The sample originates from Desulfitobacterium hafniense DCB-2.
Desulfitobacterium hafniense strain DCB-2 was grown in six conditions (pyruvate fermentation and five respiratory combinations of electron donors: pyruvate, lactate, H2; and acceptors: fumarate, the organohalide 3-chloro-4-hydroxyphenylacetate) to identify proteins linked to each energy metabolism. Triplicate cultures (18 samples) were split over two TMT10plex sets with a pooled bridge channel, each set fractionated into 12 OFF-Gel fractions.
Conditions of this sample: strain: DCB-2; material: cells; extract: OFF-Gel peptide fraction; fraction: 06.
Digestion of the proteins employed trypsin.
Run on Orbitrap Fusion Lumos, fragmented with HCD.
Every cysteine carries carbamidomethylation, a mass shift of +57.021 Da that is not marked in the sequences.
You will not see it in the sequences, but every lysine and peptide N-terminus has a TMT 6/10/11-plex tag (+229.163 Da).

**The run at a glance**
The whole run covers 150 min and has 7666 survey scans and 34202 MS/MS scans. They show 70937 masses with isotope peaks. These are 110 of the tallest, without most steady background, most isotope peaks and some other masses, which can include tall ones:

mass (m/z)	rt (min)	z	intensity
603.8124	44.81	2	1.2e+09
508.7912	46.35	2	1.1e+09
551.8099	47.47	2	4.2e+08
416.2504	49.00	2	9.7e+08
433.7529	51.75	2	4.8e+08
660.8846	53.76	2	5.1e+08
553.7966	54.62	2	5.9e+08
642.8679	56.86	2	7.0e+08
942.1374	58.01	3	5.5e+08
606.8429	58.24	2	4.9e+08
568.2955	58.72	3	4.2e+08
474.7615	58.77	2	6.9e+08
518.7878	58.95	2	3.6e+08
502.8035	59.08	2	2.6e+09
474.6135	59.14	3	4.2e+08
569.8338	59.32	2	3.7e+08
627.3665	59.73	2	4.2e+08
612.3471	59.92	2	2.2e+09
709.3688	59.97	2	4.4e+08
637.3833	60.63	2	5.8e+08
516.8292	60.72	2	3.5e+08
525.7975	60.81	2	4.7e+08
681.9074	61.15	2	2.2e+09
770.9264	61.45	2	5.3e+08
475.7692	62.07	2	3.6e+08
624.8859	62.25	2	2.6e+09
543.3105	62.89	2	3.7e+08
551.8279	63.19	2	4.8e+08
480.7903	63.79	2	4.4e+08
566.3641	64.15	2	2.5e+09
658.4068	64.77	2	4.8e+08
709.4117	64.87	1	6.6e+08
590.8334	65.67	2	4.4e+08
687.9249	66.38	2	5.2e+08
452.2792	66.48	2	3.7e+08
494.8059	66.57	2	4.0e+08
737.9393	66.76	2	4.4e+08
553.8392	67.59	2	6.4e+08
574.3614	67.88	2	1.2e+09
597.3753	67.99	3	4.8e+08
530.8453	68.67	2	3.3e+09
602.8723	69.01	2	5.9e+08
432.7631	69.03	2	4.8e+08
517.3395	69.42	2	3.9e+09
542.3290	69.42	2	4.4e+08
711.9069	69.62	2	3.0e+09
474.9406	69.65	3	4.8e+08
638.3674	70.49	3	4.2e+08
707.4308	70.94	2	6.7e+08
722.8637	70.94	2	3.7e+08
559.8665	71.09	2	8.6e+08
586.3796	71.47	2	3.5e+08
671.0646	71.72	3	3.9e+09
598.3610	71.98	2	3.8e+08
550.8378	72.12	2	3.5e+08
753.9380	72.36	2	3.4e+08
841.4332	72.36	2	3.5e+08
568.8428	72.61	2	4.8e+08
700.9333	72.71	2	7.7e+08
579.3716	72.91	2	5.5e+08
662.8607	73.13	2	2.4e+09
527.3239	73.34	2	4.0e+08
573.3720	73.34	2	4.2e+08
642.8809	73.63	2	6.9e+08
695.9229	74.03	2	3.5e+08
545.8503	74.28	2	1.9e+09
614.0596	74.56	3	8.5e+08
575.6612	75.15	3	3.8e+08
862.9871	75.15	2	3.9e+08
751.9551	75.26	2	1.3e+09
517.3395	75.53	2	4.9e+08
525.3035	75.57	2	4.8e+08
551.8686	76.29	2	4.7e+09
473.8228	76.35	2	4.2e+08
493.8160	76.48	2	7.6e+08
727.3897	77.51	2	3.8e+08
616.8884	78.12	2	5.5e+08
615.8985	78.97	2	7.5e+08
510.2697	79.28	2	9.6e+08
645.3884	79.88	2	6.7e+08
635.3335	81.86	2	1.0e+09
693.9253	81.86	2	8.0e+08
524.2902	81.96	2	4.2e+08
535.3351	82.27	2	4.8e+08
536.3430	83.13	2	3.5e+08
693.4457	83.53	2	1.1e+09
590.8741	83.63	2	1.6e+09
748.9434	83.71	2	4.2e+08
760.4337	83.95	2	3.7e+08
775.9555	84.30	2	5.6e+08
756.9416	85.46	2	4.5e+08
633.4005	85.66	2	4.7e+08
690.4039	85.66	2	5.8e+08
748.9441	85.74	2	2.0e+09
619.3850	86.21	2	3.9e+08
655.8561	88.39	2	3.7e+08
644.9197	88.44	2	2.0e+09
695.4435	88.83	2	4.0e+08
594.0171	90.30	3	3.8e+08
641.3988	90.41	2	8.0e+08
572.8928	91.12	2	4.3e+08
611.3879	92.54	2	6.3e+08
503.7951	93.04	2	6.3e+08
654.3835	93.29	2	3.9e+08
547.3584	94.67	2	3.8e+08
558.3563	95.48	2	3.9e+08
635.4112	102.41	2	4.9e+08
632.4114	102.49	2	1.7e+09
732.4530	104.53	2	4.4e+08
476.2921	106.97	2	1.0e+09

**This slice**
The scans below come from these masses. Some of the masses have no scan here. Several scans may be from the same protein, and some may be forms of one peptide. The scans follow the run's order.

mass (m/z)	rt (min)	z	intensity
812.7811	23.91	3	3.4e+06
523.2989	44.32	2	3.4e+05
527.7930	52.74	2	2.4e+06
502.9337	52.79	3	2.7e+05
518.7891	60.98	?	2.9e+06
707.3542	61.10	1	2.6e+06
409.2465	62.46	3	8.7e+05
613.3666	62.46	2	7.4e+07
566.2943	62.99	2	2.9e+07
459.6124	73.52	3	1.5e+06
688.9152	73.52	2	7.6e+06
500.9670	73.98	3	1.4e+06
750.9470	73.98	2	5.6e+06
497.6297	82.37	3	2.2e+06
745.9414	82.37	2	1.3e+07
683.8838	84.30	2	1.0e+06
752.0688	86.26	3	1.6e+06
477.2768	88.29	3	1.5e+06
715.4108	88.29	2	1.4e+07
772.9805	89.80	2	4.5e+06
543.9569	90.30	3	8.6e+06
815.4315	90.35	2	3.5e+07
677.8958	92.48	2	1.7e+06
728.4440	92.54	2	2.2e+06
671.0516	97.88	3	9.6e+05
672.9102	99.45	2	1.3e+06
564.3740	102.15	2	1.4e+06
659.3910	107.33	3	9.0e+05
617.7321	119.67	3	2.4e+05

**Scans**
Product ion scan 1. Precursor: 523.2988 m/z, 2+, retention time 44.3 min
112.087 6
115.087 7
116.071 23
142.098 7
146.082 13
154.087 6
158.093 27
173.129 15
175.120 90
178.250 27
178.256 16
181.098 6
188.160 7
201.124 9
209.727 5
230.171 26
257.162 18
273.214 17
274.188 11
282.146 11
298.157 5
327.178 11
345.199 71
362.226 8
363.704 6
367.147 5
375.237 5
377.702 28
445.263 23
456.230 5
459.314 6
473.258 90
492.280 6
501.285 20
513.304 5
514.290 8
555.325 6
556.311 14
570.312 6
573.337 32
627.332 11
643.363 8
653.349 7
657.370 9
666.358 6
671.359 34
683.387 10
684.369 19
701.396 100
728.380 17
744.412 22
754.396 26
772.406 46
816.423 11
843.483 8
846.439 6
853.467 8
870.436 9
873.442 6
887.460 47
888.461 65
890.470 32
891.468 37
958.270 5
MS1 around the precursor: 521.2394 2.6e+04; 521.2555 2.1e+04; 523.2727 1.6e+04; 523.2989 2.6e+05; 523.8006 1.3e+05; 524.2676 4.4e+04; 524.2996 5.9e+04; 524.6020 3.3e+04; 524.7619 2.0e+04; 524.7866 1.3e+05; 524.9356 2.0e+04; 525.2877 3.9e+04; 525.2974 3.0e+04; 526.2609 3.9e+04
Ions assigned: 175.120 y1 +R, 274.188 y2 +V, 375.237 y3 +T, 573.337 y5 +PT, 701.396 y6 +Q, 345.199 b1 +D, 473.258 b2 +Q, 570.312 b3 +P, 671.359 b4 +T, 772.406 b5 +T, 158.093 y1-NH3, 257.162 y2-NH3, 555.325 y5-H2O, 556.311 y5-NH3, 683.387 y6-H2O, 684.369 y6-NH3, 456.230 b2-NH3, 653.349 b4-H2O, 754.396 b5-H2O, 853.467 b6-H2O, 445.263 a2, 643.363 a4, 744.412 a5, 514.290 precursor-H2O++, 173.129 int(TV-CO), 201.124 int(TV), 112.087 Imm-R-NH3, 230.171 cleaved tag
Best candidate: DQPTTVR
Est. probability: 0.99
Next best: none
Protein: Transcriptional regulator, MarR family (Dhaf_1651, B8FPH2)

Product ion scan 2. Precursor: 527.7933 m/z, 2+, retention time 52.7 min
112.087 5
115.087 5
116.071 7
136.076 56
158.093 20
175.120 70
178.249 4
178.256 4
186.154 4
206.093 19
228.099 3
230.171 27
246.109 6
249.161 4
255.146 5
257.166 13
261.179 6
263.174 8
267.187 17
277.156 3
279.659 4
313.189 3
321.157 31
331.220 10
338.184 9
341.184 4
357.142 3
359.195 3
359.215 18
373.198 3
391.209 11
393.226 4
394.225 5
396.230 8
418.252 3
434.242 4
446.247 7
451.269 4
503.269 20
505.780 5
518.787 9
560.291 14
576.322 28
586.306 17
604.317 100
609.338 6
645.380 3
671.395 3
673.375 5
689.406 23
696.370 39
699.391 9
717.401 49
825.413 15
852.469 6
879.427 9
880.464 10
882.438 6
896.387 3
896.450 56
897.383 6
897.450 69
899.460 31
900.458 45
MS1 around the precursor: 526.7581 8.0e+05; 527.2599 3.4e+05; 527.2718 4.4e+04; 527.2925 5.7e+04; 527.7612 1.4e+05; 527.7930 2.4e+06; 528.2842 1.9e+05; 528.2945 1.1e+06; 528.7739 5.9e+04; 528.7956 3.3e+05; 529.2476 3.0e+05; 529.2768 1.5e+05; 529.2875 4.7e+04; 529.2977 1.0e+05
Ions assigned: 175.120 y1 +R, 338.184 y2 +Y, 451.269 y3 +I, 609.338 y5 +GT, 696.370 y6 +S, 359.215 b1 +E, 446.247 b2 +S, 503.269 b3 +G, 604.317 b4 +T, 717.401 b5 +I, 880.464 b6 +Y, 158.093 y1-NH3, 321.157 y2-NH3, 434.242 y3-NH3, 586.306 b4-H2O, 699.391 b5-H2O, 331.220 a1, 418.252 a2, 576.322 a4, 689.406 a5, 852.469 a6, 518.787 precursor-H2O++, 228.099 int(SGT-H2O), 246.109 int(SGT), 249.161 int(IY-CO), 277.156 int(IY), 359.195 int(SGTI), 112.087 Imm-R-NH3, 136.076 Imm-Y, 230.171 cleaved tag
Best candidate: ESGTIYR
Est. probability: 0.99
Next best: none
Protein: Uncharacterized protein (Dhaf_1557, B8FP82)

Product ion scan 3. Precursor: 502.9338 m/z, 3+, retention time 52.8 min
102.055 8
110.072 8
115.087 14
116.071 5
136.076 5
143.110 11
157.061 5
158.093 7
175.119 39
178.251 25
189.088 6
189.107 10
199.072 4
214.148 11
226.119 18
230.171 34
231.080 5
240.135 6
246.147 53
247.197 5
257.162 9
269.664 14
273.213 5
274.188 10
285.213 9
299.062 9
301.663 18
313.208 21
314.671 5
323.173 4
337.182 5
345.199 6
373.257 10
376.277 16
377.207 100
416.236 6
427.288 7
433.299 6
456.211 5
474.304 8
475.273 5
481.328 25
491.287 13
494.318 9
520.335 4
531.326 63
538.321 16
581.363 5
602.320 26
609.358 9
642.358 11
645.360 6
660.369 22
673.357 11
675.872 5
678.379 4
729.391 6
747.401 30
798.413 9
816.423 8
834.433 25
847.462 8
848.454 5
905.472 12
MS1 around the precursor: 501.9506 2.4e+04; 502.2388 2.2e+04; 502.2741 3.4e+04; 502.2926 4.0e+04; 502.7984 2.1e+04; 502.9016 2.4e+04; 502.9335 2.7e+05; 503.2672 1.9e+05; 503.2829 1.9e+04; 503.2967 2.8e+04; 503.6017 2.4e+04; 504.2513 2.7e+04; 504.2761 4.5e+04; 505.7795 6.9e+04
Ions assigned: 175.119 y1 +R, 274.188 y2 +V, 373.257 y3 +V, 474.304 y4 +T, 531.326 y5 +G, 660.369 y6 +E, 747.401 y7 +S, 834.433 y8 +S, 905.472 y9 +A, 377.207 b1 +M[+15.9949], 602.320 b3 +PQ, 673.357 b4 +A, 158.093 y1-NH3, 257.162 y2-NH3, 642.358 y6-H2O, 729.391 y7-H2O, 816.423 y8-H2O, 538.321 b3-CH4SO, 609.358 b4-CH4SO, 645.360 a4, 226.119 int(PQ), 102.055 Imm-E, 230.171 cleaved tag
Best candidate: M[+15.9949]PQASSEGTVVR
Est. probability: 0.99
Next best: none
Protein: Lon protease (lon, B8FVH1)

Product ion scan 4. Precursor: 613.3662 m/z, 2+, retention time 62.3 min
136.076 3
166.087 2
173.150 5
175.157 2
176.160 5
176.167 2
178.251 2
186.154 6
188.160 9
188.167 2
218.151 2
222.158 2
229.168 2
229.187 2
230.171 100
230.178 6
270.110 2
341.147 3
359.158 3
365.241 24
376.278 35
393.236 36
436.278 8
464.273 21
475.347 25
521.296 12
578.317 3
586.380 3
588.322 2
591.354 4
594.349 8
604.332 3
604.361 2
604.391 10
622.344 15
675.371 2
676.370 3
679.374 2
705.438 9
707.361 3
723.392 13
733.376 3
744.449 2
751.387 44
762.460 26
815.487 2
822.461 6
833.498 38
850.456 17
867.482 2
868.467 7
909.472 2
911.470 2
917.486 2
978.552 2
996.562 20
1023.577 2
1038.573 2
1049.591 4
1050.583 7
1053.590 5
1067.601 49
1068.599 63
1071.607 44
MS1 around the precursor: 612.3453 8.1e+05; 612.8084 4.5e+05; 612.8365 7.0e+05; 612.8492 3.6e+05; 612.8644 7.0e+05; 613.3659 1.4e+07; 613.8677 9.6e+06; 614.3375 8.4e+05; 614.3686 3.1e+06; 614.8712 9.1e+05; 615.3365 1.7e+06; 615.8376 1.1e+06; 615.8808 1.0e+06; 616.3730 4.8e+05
Ions assigned: 376.278 y1 +K, 475.347 y2 +V, 604.391 y3 +E, 705.438 y4 +T, 762.460 y5 +G, 833.498 y6 +A, 393.236 b1 +Y, 464.273 b2 +A, 521.296 b3 +G, 622.344 b4 +T, 751.387 b5 +E, 850.456 b6 +V, 586.380 y3-H2O, 744.449 y5-H2O, 815.487 y6-H2O, 604.332 b4-H2O, 733.376 b5-H2O, 365.241 a1, 436.278 a2, 594.349 a4, 723.392 a5, 822.461 a6, 604.361 precursor-H2O++, 359.158 int(AGTE), 136.076 Imm-Y, 230.171 cleaved tag
Best candidate: YAGTEVK
Est. probability: 0.99
Next best: none
Protein: Co-chaperonin GroES (groES, B8FNT6)

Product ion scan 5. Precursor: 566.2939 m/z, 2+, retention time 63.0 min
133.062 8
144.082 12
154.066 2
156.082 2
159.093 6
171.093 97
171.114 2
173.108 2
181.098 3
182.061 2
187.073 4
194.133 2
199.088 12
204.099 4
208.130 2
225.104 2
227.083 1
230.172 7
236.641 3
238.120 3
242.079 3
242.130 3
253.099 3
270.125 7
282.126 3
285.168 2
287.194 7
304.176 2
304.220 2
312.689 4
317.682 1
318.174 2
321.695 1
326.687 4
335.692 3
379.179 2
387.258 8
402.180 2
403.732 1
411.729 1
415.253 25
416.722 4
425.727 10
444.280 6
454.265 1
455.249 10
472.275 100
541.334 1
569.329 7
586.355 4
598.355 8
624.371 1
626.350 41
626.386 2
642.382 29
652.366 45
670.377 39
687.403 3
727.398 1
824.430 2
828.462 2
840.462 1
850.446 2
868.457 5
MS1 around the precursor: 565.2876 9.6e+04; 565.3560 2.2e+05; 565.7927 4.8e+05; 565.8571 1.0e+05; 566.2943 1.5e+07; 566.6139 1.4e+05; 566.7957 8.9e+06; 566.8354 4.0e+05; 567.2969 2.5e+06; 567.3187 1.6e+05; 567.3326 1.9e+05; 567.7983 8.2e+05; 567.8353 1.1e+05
Ions assigned: nothing assigned
Best candidate: none found

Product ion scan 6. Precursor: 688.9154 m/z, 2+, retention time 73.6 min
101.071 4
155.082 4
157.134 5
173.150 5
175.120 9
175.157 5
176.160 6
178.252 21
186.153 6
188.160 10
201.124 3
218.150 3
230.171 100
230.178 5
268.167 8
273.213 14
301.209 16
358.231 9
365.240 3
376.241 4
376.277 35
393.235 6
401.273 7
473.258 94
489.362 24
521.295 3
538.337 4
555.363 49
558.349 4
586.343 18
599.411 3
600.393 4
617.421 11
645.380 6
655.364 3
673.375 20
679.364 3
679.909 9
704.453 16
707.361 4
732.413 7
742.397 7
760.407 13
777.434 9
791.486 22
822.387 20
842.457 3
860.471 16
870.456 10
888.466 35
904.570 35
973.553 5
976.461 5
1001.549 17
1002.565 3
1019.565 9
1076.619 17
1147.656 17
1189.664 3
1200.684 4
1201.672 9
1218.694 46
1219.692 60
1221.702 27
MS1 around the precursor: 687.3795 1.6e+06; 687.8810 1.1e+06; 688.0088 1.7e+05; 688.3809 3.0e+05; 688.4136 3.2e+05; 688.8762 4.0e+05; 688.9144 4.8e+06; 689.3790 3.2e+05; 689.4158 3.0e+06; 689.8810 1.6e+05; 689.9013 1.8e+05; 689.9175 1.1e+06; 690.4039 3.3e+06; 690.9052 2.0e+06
Ions assigned: 376.277 y1 +K, 489.362 y2 +L, 617.421 y3 +Q, 704.453 y4 +S, 791.486 y5 +S, 904.570 y6 +L, 1076.619 y8 +GD, 301.209 b1 +A, 358.231 b2 +G, 473.258 b3 +D, 586.343 b4 +L, 673.375 b5 +S, 760.407 b6 +S, 888.466 b7 +Q, 1001.549 b8 +L, 599.411 y3-H2O, 600.393 y3-NH3, 1002.565 y7-NH3, 655.364 b5-H2O, 742.397 b6-H2O, 870.456 b7-H2O, 273.213 a1, 558.349 a4, 645.380 a5, 732.413 a6, 860.471 a7, 973.553 a8, 679.909 precursor-H2O++, 201.124 int(LS), 101.071 Imm-Q, 230.171 cleaved tag
Best candidate: AGDLSSQLK
Est. probability: 0.99
Next best: none
Protein: PDZ domain-containing protein (Dhaf_3382, B8G2Q0)

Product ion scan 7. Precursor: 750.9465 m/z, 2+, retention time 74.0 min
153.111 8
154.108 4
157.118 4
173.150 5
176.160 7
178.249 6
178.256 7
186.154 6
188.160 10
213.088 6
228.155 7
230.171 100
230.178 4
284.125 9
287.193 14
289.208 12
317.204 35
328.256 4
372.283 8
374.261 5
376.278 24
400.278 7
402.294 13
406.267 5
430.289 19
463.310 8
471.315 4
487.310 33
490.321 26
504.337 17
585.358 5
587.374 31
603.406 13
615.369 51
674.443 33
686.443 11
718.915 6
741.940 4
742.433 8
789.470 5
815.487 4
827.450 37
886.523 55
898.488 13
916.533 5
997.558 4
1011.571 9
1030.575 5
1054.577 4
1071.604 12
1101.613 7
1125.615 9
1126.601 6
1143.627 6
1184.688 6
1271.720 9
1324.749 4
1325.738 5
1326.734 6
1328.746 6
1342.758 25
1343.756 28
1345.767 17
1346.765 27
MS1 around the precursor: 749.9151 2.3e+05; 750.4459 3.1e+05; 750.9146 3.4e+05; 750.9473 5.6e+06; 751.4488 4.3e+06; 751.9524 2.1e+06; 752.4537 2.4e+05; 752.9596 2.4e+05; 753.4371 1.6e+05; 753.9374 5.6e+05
Ions assigned: 376.278 y1 +K, 490.321 y2 +N, 603.406 y3 +L, 674.443 y4 +A, 789.470 y5 +D, 886.523 y6 +P, 1071.604 y8 +GQ, 1184.688 y9 +L, 317.204 b1 +S, 430.289 b2 +L, 487.310 b3 +G, 615.369 b4 +Q, 827.450 b6 +PD, 898.488 b7 +A, 1011.571 b8 +L, 1125.615 b9 +N, 997.558 y7-NH3, 1054.577 y8-NH3, 289.208 a1, 402.294 a2, 587.374 a4, 741.940 precursor-H2O++, 742.433 precursor-NH3++, 213.088 int(PD), 284.125 int(PDA), 230.171 cleaved tag
Best candidate: SLGQPDALNK
Est. probability: 0.99
Next best: none
Protein: UDP-N-acetylglucosamine--N-acetylmuramyl-(pentapeptide) pyrophosphoryl-undecaprenol N-acetylglucosamine transferase (murG, B8FT56)

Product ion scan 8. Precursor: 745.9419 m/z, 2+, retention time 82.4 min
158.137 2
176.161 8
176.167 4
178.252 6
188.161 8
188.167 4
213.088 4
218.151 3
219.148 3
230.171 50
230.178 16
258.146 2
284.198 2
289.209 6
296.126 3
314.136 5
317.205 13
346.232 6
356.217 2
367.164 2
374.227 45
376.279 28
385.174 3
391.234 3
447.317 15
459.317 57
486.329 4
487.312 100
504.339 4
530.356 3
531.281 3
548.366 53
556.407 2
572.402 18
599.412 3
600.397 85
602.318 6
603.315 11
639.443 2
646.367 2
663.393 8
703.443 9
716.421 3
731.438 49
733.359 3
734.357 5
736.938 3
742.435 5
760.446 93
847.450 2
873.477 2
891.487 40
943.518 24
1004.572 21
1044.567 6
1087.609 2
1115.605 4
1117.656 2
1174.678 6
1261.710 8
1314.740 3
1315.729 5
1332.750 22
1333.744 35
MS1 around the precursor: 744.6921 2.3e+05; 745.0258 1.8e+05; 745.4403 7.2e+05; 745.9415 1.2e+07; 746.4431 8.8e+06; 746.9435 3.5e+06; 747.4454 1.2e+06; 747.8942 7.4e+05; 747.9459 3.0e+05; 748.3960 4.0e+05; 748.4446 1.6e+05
Ions assigned: 376.279 y1 +K, 447.317 y2 +A, 548.366 y3 +T, 663.393 y4 +D, 760.446 y5 +P, 891.487 y6 +M, 1004.572 y7 +I, 1117.656 y8 +I, 1174.678 y9 +G, 317.205 b1 +S, 374.227 b2 +G, 487.312 b3 +I, 600.397 b4 +I, 731.438 b5 +M, 943.518 b7 +PD, 1044.567 b8 +T, 1115.605 b9 +A, 530.356 y3-H2O, 646.367 y4-NH3, 742.435 y5-H2O, 873.477 y6-H2O, 356.217 b2-H2O, 289.209 a1, 346.232 a2, 459.317 a3, 572.402 a4, 703.443 a5, 1087.609 a9, 736.938 precursor-H2O++, 213.088 int(PD), 284.198 int(GII), 296.126 int(PDT-H2O), 314.136 int(PDT), 385.174 int(PDTA), 230.171 cleaved tag
Best candidate: SGIIMPDTAK
Est. probability: 0.99
Next best: none
Protein: Co-chaperonin GroES (groES, B8FNT6)

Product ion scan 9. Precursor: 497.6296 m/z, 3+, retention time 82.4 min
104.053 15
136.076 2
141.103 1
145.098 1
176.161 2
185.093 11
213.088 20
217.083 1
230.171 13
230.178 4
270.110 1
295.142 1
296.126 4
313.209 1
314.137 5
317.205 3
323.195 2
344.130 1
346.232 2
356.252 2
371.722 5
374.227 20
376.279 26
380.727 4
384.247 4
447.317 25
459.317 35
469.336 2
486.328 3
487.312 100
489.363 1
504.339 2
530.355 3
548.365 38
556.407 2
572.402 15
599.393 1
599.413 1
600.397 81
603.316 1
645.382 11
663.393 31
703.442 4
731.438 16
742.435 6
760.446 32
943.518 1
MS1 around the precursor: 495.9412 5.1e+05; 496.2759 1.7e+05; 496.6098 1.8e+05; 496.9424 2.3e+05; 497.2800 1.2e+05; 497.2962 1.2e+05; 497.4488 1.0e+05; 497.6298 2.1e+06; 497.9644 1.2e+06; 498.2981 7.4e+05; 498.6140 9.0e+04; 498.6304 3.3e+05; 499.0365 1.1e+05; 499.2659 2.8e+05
Same neutral mass as scan 8, in a different charge state and at about the same time. Recurring here: that scan's b4, b5, b7, y1, y2, y3, y4 and y5.
Ions assigned: 376.279 y1 +K, 447.317 y2 +A, 548.365 y3 +T, 663.393 y4 +D, 760.446 y5 +P, 380.727 y5++, 317.205 b1 +S, 374.227 b2 +G, 487.312 b3 +I, 600.397 b4 +I, 731.438 b5 +M, 943.518 b7 +PD, 530.355 y3-H2O, 645.382 y4-H2O, 323.195 y4-H2O++, 742.435 y5-H2O, 371.722 y5-H2O++, 346.232 a2, 459.317 a3, 572.402 a4, 703.442 a5, 185.093 int(PD-CO), 213.088 int(PD), 217.083 int(DT), 296.126 int(PDT-H2O), 314.137 int(PDT), 344.130 int(MPD), 104.053 Imm-M, 230.171 cleaved tag
Best candidate: SGIIMPDTAK
Est. probability: 0.99
Next best: none
Protein: Co-chaperonin GroES (groES, B8FNT6)

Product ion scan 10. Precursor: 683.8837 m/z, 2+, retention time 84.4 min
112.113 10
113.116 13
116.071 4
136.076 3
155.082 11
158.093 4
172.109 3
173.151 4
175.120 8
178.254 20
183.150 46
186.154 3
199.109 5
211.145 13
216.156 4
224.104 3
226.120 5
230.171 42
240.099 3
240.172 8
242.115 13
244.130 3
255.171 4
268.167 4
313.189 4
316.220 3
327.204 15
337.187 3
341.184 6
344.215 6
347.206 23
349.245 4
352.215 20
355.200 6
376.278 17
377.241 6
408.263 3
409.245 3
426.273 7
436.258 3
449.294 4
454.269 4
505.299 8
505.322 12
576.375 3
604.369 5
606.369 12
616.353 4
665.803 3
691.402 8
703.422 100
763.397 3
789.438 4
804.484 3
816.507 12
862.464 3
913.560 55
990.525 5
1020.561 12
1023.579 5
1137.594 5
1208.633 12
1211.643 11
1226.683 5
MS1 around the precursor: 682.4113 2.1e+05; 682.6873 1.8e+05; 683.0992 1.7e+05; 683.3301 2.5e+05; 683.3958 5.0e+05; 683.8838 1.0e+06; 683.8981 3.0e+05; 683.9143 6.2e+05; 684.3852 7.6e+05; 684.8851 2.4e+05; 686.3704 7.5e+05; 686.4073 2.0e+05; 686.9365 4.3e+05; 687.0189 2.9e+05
Ions assigned: 175.120 y1 +R, 347.206 y3 +AT, 763.397 y7, 862.464 y8 +V, 990.525 y9 +Q, 377.241 b1 +F, 505.299 b2 +Q, 604.369 b3 +V, 691.402 b4 +S, 804.484 b5 +I, 1020.561 b7 +TD, 158.093 y1-NH3, 349.245 a1, 576.375 a3, 230.171 cleaved tag
Best candidate: FQVSITDATR
Est. probability: 0.90
Next best: none
Protein: Uncharacterized protein (Dhaf_1570, B8FP95)

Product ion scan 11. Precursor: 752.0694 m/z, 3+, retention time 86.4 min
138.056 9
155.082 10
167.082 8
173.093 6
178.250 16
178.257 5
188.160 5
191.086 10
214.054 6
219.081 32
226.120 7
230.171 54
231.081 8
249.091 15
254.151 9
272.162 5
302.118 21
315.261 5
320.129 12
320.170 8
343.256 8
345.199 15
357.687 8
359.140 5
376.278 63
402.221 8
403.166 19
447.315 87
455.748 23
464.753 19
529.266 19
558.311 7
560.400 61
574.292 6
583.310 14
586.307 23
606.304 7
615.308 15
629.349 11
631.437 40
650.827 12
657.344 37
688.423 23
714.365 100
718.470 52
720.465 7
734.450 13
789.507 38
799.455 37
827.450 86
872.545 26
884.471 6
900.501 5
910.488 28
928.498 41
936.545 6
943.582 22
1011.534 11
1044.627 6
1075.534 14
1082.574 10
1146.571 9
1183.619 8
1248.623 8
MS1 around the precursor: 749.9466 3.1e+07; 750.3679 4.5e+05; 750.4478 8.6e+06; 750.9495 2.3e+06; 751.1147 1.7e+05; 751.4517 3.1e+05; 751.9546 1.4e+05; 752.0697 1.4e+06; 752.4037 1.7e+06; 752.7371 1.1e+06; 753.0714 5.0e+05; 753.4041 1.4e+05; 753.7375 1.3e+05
Ions assigned: 376.278 y1 +K, 447.315 y2 +A, 560.400 y3 +L, 631.437 y4 +A, 718.470 y5 +S, 789.507 y6 +A, 936.545 y7 +M[+15.9949], 345.199 b1 +D, 402.221 b2 +G, 586.307 b4 +PS, 657.344 b5 +A, 714.365 b6 +G, 827.450 b7 +I, 928.498 b8 +T, 1075.534 b9 +M[+15.9949], 1146.571 b10 +A, 872.545 y7-CH4SO, 943.582 y8-CH4SO, 1044.627 y9-CH4SO, 910.488 b8-H2O, 1011.534 b9-CH4SO, 1082.574 b10-CH4SO, 1183.619 b11-CH4SO, 558.311 a4, 629.349 a5, 799.455 a7, 900.501 a8, 155.082 int(GP), 173.093 int(AT), 191.086 int(M[+15.9949]A-CO), 219.081 int(M[+15.9949]A), 231.081 int(TM[+15.9949]-H2O), 249.091 int(TM[+15.9949]), 254.151 int(GIT-H2O), 272.162 int(GIT), 302.118 int(TM[+15.9949]A-H2O), 320.129 int(TM[+15.9949]A), 230.171 cleaved tag
Best candidate: DGPSAGITM[+15.9949]ATAM[+15.9949]ASALAK
Est. probability: 0.99
Next best: none
Protein: Lon protease (lon, B8FVH1)

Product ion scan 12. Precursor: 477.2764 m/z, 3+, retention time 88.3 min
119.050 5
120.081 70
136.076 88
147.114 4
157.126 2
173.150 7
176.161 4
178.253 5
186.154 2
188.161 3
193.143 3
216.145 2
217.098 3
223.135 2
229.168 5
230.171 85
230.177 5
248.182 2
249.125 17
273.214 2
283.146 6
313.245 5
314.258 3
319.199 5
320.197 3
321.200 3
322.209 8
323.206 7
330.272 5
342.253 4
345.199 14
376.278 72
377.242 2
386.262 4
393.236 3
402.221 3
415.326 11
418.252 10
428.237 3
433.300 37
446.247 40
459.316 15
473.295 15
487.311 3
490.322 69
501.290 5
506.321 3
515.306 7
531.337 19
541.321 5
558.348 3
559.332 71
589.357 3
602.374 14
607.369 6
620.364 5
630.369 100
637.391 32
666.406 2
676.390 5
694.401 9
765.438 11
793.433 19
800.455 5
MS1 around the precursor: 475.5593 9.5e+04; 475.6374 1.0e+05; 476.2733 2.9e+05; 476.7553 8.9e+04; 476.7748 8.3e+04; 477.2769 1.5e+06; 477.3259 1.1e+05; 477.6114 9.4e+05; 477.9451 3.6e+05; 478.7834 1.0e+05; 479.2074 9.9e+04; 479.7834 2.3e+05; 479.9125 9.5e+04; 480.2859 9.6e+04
Ions assigned: 376.278 y1 +K, 490.322 y2 +N, 637.391 y3 +F, 319.199 y3++, 800.455 y4 +Y, 345.199 b1 +D, 446.247 b2 +T, 559.332 b3 +L, 630.369 b4 +A, 793.433 b5 +Y, 473.295 y2-NH3, 620.364 y3-NH3, 428.237 b2-H2O, 541.321 b3-H2O, 418.252 a2, 531.337 a3, 602.374 a4, 765.438 a5, 120.081 Imm-F, 136.076 Imm-Y, 230.171 cleaved tag
Best candidate: DTLAYFNK
Est. probability: 0.99
Next best: none
Protein: HEPN domain protein (Dhaf_4163, B8FTS9)

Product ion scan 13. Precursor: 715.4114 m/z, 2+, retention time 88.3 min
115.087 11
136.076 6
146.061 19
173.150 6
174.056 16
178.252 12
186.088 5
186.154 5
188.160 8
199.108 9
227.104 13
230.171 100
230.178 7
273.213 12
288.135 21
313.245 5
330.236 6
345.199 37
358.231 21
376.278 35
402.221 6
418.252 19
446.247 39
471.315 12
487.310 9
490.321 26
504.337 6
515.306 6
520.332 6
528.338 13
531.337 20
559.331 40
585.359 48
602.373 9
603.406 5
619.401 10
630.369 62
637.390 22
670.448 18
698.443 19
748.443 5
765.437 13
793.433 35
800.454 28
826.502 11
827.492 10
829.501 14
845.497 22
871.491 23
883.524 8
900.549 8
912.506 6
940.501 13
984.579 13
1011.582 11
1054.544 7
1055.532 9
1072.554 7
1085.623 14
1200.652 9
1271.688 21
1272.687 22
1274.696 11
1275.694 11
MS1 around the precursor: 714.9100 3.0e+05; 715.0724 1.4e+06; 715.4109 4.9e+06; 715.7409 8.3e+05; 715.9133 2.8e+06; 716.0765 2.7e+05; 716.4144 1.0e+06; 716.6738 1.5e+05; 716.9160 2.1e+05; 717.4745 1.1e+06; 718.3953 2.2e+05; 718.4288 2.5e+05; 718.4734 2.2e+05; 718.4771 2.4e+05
The same neutral mass as scan 12, at another charge and at about the same time. Recurring here: scan 12's b2, b3, b4, b5, y1, y2, y3 and y4.
Ions assigned: 376.278 y1 +K, 490.321 y2 +N, 637.390 y3 +F, 800.454 y4 +Y, 871.491 y5 +A, 984.579 y6 +L, 1085.623 y7 +T, 345.199 b1 +D, 446.247 b2 +T, 559.331 b3 +L, 630.369 b4 +A, 793.433 b5 +Y, 940.501 b6 +F, 1054.544 b7 +N, 418.252 a2, 531.337 a3, 602.373 a4, 765.437 a5, 912.506 a6, 136.076 Imm-Y, 230.171 cleaved tag
Best candidate: DTLAYFNK
Est. probability: 0.99
Next best: none
Protein: HEPN domain protein (Dhaf_4163, B8FTS9)

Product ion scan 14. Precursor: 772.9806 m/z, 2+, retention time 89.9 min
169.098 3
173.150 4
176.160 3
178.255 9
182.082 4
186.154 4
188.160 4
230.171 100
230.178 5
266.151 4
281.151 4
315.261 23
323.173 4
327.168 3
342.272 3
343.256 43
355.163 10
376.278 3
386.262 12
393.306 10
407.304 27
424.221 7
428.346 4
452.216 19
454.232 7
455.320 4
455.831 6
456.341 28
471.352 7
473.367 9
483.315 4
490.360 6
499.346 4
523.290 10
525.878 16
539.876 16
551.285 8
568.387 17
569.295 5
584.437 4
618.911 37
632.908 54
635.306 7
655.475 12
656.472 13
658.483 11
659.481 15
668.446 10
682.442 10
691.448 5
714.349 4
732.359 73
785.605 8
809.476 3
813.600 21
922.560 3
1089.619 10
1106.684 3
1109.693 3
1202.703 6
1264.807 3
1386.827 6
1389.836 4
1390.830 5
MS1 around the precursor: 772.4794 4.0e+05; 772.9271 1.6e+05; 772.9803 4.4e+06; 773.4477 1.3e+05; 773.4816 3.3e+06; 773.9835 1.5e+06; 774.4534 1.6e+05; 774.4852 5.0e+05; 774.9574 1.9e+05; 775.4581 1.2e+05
Ions assigned: 182.082 y1 +Y, 281.151 y2 +V, 635.306 y6, 732.359 y7 +P, 1089.619 y8 +K, 1202.703 y9 +I, 343.256 b1 +I, 456.341 b2 +I, 813.600 b3 +K, 539.876 b6++ +PPA, 568.387 b7++ +G, 1264.807 b8 +E, 632.908 b8++, 682.442 b9++ +V, 714.349 y7-H2O, 315.261 a1, 428.346 a2, 785.605 a3, 169.098 int(PA), 266.151 int(PPA), 323.173 int(PPAG), 355.163 int(PAGE), 452.216 int(PPAGE), 454.232 int(PAGEV), 455.320 int(KP), 471.352 int(IK), 551.285 int(PPAGEV), 230.171 cleaved tag
Best candidate: IIKPPAGEVY
Est. probability: 0.99
Next best: none
Protein: NADH-quinone oxidoreductase subunit D (nuoD, Q24UB8)

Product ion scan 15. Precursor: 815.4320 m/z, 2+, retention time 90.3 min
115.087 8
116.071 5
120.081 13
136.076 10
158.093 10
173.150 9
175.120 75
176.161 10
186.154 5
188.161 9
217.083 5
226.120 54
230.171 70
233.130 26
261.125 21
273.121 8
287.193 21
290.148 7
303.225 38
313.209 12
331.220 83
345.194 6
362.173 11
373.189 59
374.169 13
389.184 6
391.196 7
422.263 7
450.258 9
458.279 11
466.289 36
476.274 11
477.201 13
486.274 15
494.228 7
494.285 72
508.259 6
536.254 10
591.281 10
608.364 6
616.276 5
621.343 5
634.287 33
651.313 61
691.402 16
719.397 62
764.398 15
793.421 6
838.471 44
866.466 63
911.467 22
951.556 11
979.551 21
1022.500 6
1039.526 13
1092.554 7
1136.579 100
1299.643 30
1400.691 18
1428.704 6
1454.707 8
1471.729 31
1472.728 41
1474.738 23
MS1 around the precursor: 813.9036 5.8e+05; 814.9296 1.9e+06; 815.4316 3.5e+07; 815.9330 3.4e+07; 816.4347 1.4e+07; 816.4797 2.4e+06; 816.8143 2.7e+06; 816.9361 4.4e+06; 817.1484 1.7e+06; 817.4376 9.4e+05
Ions assigned: 175.120 y1 +R, 290.148 y2 +D, 391.196 y3 +T, 651.313 y5 +PY, 764.398 y6 +I, 911.467 y7 +F, 1039.526 y8 +Q, 1136.579 y9 +P, 1299.643 y10 +Y, 331.220 b1 +T, 494.285 b2 +Y, 719.397 b4 +PQ, 866.466 b5 +F, 979.551 b6 +I, 158.093 y1-NH3, 273.121 y2-NH3, 373.189 y3-H2O, 374.169 y3-NH3, 536.254 y4-H2O, 634.287 y5-NH3, 1022.500 y8-NH3, 476.274 b2-H2O, 303.225 a1, 466.289 a2, 691.402 a4, 838.471 a5, 951.556 a6, 217.083 int(TD), 226.120 int(PQ), 233.130 int(YP-CO), 261.125 int(YP), 362.173 int(PYT), 389.184 int(YPQ), 477.201 int(PYTD), 486.274 int(PQFI), 120.081 Imm-F, 136.076 Imm-Y, 230.171 cleaved tag
Best candidate: TYPQFIPYTDR
Est. probability: 0.99
Next best: none
Protein: NADH-quinone oxidoreductase subunit D (nuoD, Q24UB8)

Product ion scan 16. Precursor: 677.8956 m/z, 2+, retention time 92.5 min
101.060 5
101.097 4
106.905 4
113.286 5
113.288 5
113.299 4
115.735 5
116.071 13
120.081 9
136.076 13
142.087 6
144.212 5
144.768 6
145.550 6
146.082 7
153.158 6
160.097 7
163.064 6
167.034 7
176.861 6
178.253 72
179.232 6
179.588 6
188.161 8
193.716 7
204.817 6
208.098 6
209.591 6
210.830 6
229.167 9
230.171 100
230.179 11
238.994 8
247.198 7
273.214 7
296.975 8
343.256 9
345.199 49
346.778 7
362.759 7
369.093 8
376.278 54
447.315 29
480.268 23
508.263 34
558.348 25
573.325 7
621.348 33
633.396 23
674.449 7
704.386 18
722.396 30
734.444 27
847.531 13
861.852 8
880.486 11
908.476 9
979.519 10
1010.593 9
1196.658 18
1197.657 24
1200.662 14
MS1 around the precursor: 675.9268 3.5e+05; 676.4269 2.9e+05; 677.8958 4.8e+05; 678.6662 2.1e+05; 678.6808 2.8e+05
Ions assigned: 376.278 y1 +K, 447.315 y2 +A, 633.396 y3 +W, 734.444 y4 +T, 847.531 y5 +L, 1010.593 y6 +Y, 345.199 b1 +D, 508.263 b2 +Y, 621.348 b3 +L, 722.396 b4 +T, 908.476 b5 +W, 979.519 b6 +A, 704.386 b4-H2O, 480.268 a2, 880.486 a5, 136.076 Imm-Y, 230.171 cleaved tag
Best candidate: DYLTWAK
Est. probability: 0.99
Next best: none
Protein: Putative restriction endonuclease domain-containing protein (Dhaf_1002, B8FYH5)

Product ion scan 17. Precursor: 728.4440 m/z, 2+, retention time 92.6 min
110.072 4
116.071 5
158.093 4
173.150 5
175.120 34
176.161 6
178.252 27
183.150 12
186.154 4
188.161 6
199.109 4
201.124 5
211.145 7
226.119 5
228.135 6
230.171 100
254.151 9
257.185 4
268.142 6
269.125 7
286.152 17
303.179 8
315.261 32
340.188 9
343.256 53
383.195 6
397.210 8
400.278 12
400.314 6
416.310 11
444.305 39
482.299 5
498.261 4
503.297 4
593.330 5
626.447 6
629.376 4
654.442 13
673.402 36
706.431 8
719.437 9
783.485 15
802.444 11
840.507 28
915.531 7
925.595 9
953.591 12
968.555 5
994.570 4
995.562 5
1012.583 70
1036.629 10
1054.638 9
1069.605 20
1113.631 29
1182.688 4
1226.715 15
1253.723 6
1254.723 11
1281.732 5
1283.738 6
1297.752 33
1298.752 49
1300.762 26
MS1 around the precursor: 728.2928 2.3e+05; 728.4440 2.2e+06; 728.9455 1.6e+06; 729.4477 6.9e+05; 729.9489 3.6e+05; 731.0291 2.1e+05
Ions assigned: 175.120 y1 +R, 303.179 y2 +Q, 503.297 y4 +TV, 673.402 y6 +GL, 802.444 y7 +E, 915.531 y8 +I, 1012.583 y9 +P, 1113.631 y10 +T, 343.256 b1 +L, 444.305 b2 +T, 654.442 b4 +PI, 783.485 b5 +E, 840.507 b6 +G, 953.591 b7 +L, 1054.638 b8 +T, 158.093 y1-NH3, 286.152 y2-NH3, 994.570 y9-H2O, 995.562 y9-NH3, 1036.629 b8-H2O, 315.261 a1, 416.310 a2, 626.447 a4, 925.595 a7, 719.437 precursor-H2O++, 183.150 int(PI-CO), 199.109 int(TP), 201.124 int(TV), 211.145 int(PI), 228.135 int(VQ), 340.188 int(PIE), 397.210 int(PIEG), 230.171 cleaved tag
Best candidate: LTPIEGLTVQR
Est. probability: 0.99
Next best: none
Protein: PDZ domain-containing protein (Dhaf_3382, B8G2Q0)

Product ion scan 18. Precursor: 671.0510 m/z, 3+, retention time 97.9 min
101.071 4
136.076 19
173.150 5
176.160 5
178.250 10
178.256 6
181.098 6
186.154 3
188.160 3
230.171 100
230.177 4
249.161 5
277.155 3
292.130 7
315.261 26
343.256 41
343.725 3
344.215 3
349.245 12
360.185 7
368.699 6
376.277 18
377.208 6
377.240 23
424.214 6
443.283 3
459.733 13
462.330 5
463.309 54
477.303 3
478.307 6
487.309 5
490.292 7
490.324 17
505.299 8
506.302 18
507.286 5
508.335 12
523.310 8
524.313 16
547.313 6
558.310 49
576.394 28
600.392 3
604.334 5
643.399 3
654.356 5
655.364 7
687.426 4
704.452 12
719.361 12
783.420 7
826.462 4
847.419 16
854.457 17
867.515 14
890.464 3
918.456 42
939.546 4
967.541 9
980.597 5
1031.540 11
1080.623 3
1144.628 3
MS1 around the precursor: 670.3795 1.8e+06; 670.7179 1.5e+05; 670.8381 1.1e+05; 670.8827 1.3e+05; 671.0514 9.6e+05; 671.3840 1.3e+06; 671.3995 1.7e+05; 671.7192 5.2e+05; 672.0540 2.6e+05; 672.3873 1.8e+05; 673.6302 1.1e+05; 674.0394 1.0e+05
Ions assigned: 376.277 y1 +K, 463.309 y2 +S, 576.394 y3 +I, 704.452 y4 +Q, 867.515 y5 +Y, 980.597 y6 +L, 377.208 b1 +M[+15.9949], 490.292 b2 +I, 547.313 b3 +G, 604.334 b4 +G, 719.361 b5 +D, 847.419 b6 +Q, 918.456 b7 +A, 1031.540 b8 +I, 1144.628 b9 +L, 687.426 y4-NH3, 343.725 y4-H2O++, 344.215 y4-NH3++, 655.364 b5-CH4SO, 783.420 b6-CH4SO, 854.457 b7-CH4SO, 967.541 b8-CH4SO, 1080.623 b9-CH4SO, 890.464 a7, 101.071 Imm-Q, 136.076 Imm-Y, 230.171 cleaved tag
Best candidate: M[+15.9949]IGGDQAILYQISK
Est. probability: 0.99
Next best: none
Protein: NUDIX hydrolase (Dhaf_0380, B8G1S4)

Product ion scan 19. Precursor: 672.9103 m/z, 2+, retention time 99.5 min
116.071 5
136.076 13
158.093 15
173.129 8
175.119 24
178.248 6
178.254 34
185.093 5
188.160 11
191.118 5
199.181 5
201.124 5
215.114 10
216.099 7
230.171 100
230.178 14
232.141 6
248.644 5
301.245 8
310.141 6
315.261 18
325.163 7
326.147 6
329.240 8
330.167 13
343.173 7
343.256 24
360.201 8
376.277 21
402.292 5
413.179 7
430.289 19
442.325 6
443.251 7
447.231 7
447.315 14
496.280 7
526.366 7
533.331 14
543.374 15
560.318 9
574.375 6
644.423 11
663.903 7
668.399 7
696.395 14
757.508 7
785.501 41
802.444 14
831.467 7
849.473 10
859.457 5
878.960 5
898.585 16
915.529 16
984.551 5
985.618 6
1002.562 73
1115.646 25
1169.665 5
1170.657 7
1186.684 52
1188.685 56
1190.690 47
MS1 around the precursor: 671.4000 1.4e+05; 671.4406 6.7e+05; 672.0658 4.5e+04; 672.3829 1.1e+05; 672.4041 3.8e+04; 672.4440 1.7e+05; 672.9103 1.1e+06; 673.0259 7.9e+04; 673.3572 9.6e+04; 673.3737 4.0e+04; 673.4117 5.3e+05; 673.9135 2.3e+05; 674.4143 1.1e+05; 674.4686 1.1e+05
Ions assigned: 175.119 y1 +R, 232.141 y2 +G, 360.201 y3 +Q, 447.231 y4 +S, 560.318 y5 +L, 802.444 y7 +EL, 915.529 y8 +L, 1002.562 y9 +S, 343.256 b1 +I, 430.289 b2 +S, 543.374 b3 +L, 785.501 b5 +EL, 898.585 b6 +L, 985.618 b7 +S, 158.093 y1-NH3, 215.114 y2-NH3, 343.173 y3-NH3, 984.551 y9-H2O, 315.261 a1, 402.292 a2, 757.508 a5, 663.903 precursor-H2O++, 330.167 int(SLE), 443.251 int(SLEL), 230.171 cleaved tag
Best candidate: ISLELLSQGR
Est. probability: 0.50
Next best: ISLEILSQGR [0.50]
The I/L forms fit the peaks equally well.
Protein: Electron transfer flavoprotein alpha/beta-subunit (Dhaf_3647, B8FQX7)

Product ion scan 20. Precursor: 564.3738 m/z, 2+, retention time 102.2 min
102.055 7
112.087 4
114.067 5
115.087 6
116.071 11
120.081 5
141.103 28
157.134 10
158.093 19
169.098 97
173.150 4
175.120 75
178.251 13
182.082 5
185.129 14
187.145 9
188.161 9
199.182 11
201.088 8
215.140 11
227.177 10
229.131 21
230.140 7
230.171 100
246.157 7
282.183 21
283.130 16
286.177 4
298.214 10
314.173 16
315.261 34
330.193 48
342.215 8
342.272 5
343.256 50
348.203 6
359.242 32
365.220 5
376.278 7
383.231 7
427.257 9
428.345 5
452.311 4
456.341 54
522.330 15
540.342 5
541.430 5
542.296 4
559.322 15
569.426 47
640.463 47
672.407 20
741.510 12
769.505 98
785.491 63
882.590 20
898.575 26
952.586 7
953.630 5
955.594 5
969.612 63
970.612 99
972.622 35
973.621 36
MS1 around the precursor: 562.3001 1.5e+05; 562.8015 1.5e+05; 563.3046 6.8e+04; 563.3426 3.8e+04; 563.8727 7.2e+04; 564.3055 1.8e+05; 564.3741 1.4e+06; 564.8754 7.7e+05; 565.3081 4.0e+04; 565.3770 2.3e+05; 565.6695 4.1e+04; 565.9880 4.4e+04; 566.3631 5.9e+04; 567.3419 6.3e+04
Ions assigned: 175.120 y1 +R, 246.157 y2 +A, 359.242 y3 +L, 559.322 y5 +AE, 672.407 y6 +L, 785.491 y7 +I, 343.256 b1 +I, 456.341 b2 +I, 569.426 b3 +L, 640.463 b4 +A, 769.505 b5 +E, 882.590 b6 +L, 953.630 b7 +A, 158.093 y1-NH3, 229.131 y2-NH3, 342.215 y3-NH3, 542.296 y5-NH3, 315.261 a1, 428.345 a2, 541.430 a3, 741.510 a5, 157.134 int(LA-CO), 185.129 int(LA), 199.182 int(IL-CO), 201.088 int(AE), 227.177 int(IL), 298.214 int(ILA), 314.173 int(LAE), 427.257 int(ILAE), 102.055 Imm-E, 112.087 Imm-R-NH3, 230.171 cleaved tag
Best candidate: IILAELAR
Est. probability: 0.70
Next best: ILIAELAR [0.30]
The I/L forms fit the peaks equally well.
Protein: NADH-quinone oxidoreductase subunit D (nuoD, Q24UB8) (or a close relative)

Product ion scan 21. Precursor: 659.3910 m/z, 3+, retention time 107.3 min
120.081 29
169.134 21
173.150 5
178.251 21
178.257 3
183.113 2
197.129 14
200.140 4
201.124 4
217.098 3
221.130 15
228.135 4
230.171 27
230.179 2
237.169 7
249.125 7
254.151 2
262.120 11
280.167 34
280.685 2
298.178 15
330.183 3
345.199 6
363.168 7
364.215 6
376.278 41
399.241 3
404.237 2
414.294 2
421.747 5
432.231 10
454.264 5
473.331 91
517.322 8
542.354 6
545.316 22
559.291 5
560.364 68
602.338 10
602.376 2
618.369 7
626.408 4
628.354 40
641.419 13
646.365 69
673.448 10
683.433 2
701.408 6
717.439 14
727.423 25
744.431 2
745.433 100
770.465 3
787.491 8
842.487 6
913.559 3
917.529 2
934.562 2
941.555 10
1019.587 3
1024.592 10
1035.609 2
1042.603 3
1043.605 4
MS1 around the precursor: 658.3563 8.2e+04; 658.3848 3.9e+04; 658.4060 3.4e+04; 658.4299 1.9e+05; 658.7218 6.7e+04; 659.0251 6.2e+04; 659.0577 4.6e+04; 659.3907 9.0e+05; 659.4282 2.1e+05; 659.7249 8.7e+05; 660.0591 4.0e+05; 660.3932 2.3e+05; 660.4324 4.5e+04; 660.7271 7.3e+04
Ions assigned: 376.278 y1 +K, 473.331 y2 +P, 237.169 y2++, 560.364 y3 +S, 280.685 y3++, 673.448 y4 +I, 787.491 y5 +N, 934.562 y6 +F, 1035.609 y7 +T, 345.199 b1 +D, 432.231 b2 +S, 545.316 b3 +L, 646.365 b4 +T, 745.433 b5 +V, 842.487 b6 +P, 941.555 b7 +V, 1042.603 b8 +T, 542.354 y3-H2O, 770.465 y5-NH3, 917.529 y6-NH3, 628.354 b4-H2O, 727.423 b5-H2O, 1024.592 b8-H2O, 404.237 a2, 517.322 a3, 618.369 a4, 717.439 a5, 913.559 a7, 169.134 int(VP-CO), 183.113 int(SL-H2O), 197.129 int(VP), 200.140 int(NI-CO), 201.124 int(SL), 221.130 int(TF-CO), 228.135 int(NI), 249.125 int(TF), 262.120 int(FN), 280.167 int(TVP-H2O), 298.178 int(TVP), 363.168 int(TFN), 559.291 int(PVTFN), 120.081 Imm-F, 230.171 cleaved tag, 1043.605 b8 iso1
Best candidate: DSLTVPVTFNISPK
Est. probability: 0.99
Next best: none
Protein: Uncharacterized protein (Dhaf_1557, B8FP82)

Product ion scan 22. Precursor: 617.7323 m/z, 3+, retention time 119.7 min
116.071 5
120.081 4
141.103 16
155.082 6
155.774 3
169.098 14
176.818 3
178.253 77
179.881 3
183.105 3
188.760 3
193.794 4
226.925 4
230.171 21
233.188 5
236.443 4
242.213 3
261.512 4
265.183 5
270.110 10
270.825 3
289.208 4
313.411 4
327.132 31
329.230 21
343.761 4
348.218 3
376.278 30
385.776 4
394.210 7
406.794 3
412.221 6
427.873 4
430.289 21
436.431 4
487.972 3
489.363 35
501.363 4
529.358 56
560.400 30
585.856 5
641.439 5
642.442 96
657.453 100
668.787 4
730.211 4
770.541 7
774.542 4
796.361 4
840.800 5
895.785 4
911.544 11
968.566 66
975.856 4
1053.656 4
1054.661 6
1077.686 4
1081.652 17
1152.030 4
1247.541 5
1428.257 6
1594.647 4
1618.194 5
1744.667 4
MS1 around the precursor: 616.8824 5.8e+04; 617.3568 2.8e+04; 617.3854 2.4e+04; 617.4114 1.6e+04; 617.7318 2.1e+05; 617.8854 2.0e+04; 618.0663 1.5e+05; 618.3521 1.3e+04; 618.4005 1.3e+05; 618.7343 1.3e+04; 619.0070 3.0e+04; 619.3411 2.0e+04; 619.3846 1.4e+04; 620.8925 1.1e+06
Ions assigned: 376.278 y1 +K, 489.363 y2 +L, 560.400 y3 +A, 657.453 y4 +P, 329.230 y4++, 770.541 y5 +L, 385.776 y5++, 430.289 b2 +SL, 529.358 b3 +V, 642.442 b4 +L, 911.544 b7 +PGD, 968.566 b8 +G, 1081.652 b9 +L, 289.208 a1, 501.363 a3, 1053.656 a9, 141.103 int(PA-CO), 155.082 int(PG), 169.098 int(PA), 270.110 int(PGD), 327.132 int(PGDG), 230.171 cleaved tag
Best candidate: SLVLPGDGLLPALK
Est. probability: 0.99
Next best: none
Protein: Peptidoglycan-binding LysM (Dhaf_2152, B8FS48)

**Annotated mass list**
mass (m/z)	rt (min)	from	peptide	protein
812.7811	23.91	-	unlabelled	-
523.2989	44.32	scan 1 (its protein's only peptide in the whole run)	DQPTTVR	Transcriptional regulator, MarR family (B8FPH2) (rests on one peptide)
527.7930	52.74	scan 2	ESGTIYR	Uncharacterized protein (B8FP82)
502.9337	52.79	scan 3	M[+15.9949]PQASSEGTVVR	lon
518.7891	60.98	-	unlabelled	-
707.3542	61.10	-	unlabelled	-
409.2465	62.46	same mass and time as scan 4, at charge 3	YAGTEVK	groES
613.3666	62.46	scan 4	YAGTEVK	groES
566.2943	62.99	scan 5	unlabelled	-
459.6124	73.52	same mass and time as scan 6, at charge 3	AGDLSSQLK	PDZ domain-containing protein (B8G2Q0)
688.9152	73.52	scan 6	AGDLSSQLK	PDZ domain-containing protein (B8G2Q0)
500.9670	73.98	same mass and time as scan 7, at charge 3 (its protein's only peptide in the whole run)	SLGQPDALNK	murG (rests on one peptide)
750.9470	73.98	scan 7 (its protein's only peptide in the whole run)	SLGQPDALNK	murG (rests on one peptide)
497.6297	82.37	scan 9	SGIIMPDTAK	groES
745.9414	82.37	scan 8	SGIIMPDTAK	groES
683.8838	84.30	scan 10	FQVSITDATR	Uncharacterized protein (B8FP95)
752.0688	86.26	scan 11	DGPSAGITM[+15.9949]ATAM[+15.9949]ASALAK	lon
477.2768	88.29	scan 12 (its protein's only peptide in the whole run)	DTLAYFNK	HEPN domain protein (B8FTS9) (rests on one peptide)
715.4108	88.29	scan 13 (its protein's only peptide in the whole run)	DTLAYFNK	HEPN domain protein (B8FTS9) (rests on one peptide)
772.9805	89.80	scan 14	IIKPPAGEVY	nuoD
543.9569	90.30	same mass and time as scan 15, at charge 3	TYPQFIPYTDR	nuoD
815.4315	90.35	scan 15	TYPQFIPYTDR	nuoD
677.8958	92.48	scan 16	DYLTWAK	Putative restriction endonuclease domain-containing protein (B8FYH5)
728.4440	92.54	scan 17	LTPIEGLTVQR	PDZ domain-containing protein (B8G2Q0)
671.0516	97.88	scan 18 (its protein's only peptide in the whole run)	M[+15.9949]IGGDQAILYQISK	NUDIX hydrolase (B8G1S4) (rests on one peptide)
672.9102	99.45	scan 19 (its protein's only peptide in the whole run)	ISLELLSQGR (I or L uncertain)	Electron transfer flavoprotein alpha/beta-subunit (B8FQX7) (rests on one peptide)
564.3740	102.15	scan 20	IILAELAR (I or L uncertain)	nuoD (or a close relative)
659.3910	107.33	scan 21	DSLTVPVTFNISPK	Uncharacterized protein (B8FP82)
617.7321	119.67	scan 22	SLVLPGDGLLPALK	Peptidoglycan-binding LysM (B8FS48)

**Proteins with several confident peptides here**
- Scans 2 and 21: 2 peptides of Uncharacterized protein (Dhaf_1557, B8FP82). These scans cover residues 80-93 and 169-175 of its 303 residues.
- Scans 3 and 11: 2 peptides of Lon protease (lon, B8FVH1). These scans cover residues 278-289 and 673-691 of its 804 residues.
- Scans 4, 8 and 9: 2 peptides of Co-chaperonin GroES (groES, B8FNT6). These scans cover residues 23-32 and 69-75 of its 94 residues.
- Scans 6 and 17: 2 peptides of PDZ domain-containing protein (Dhaf_3382, B8G2Q0). These scans cover residues 168-176 and 341-351 of its 442 residues.
- Scans 14, 15 and 20: 3 peptides of NADH-quinone oxidoreductase subunit D (nuoD, Q24UB8). These scans cover residues 60-70, 104-111 and 295-304 of its 370 residues. 1 of the peptides could also come from a close relative.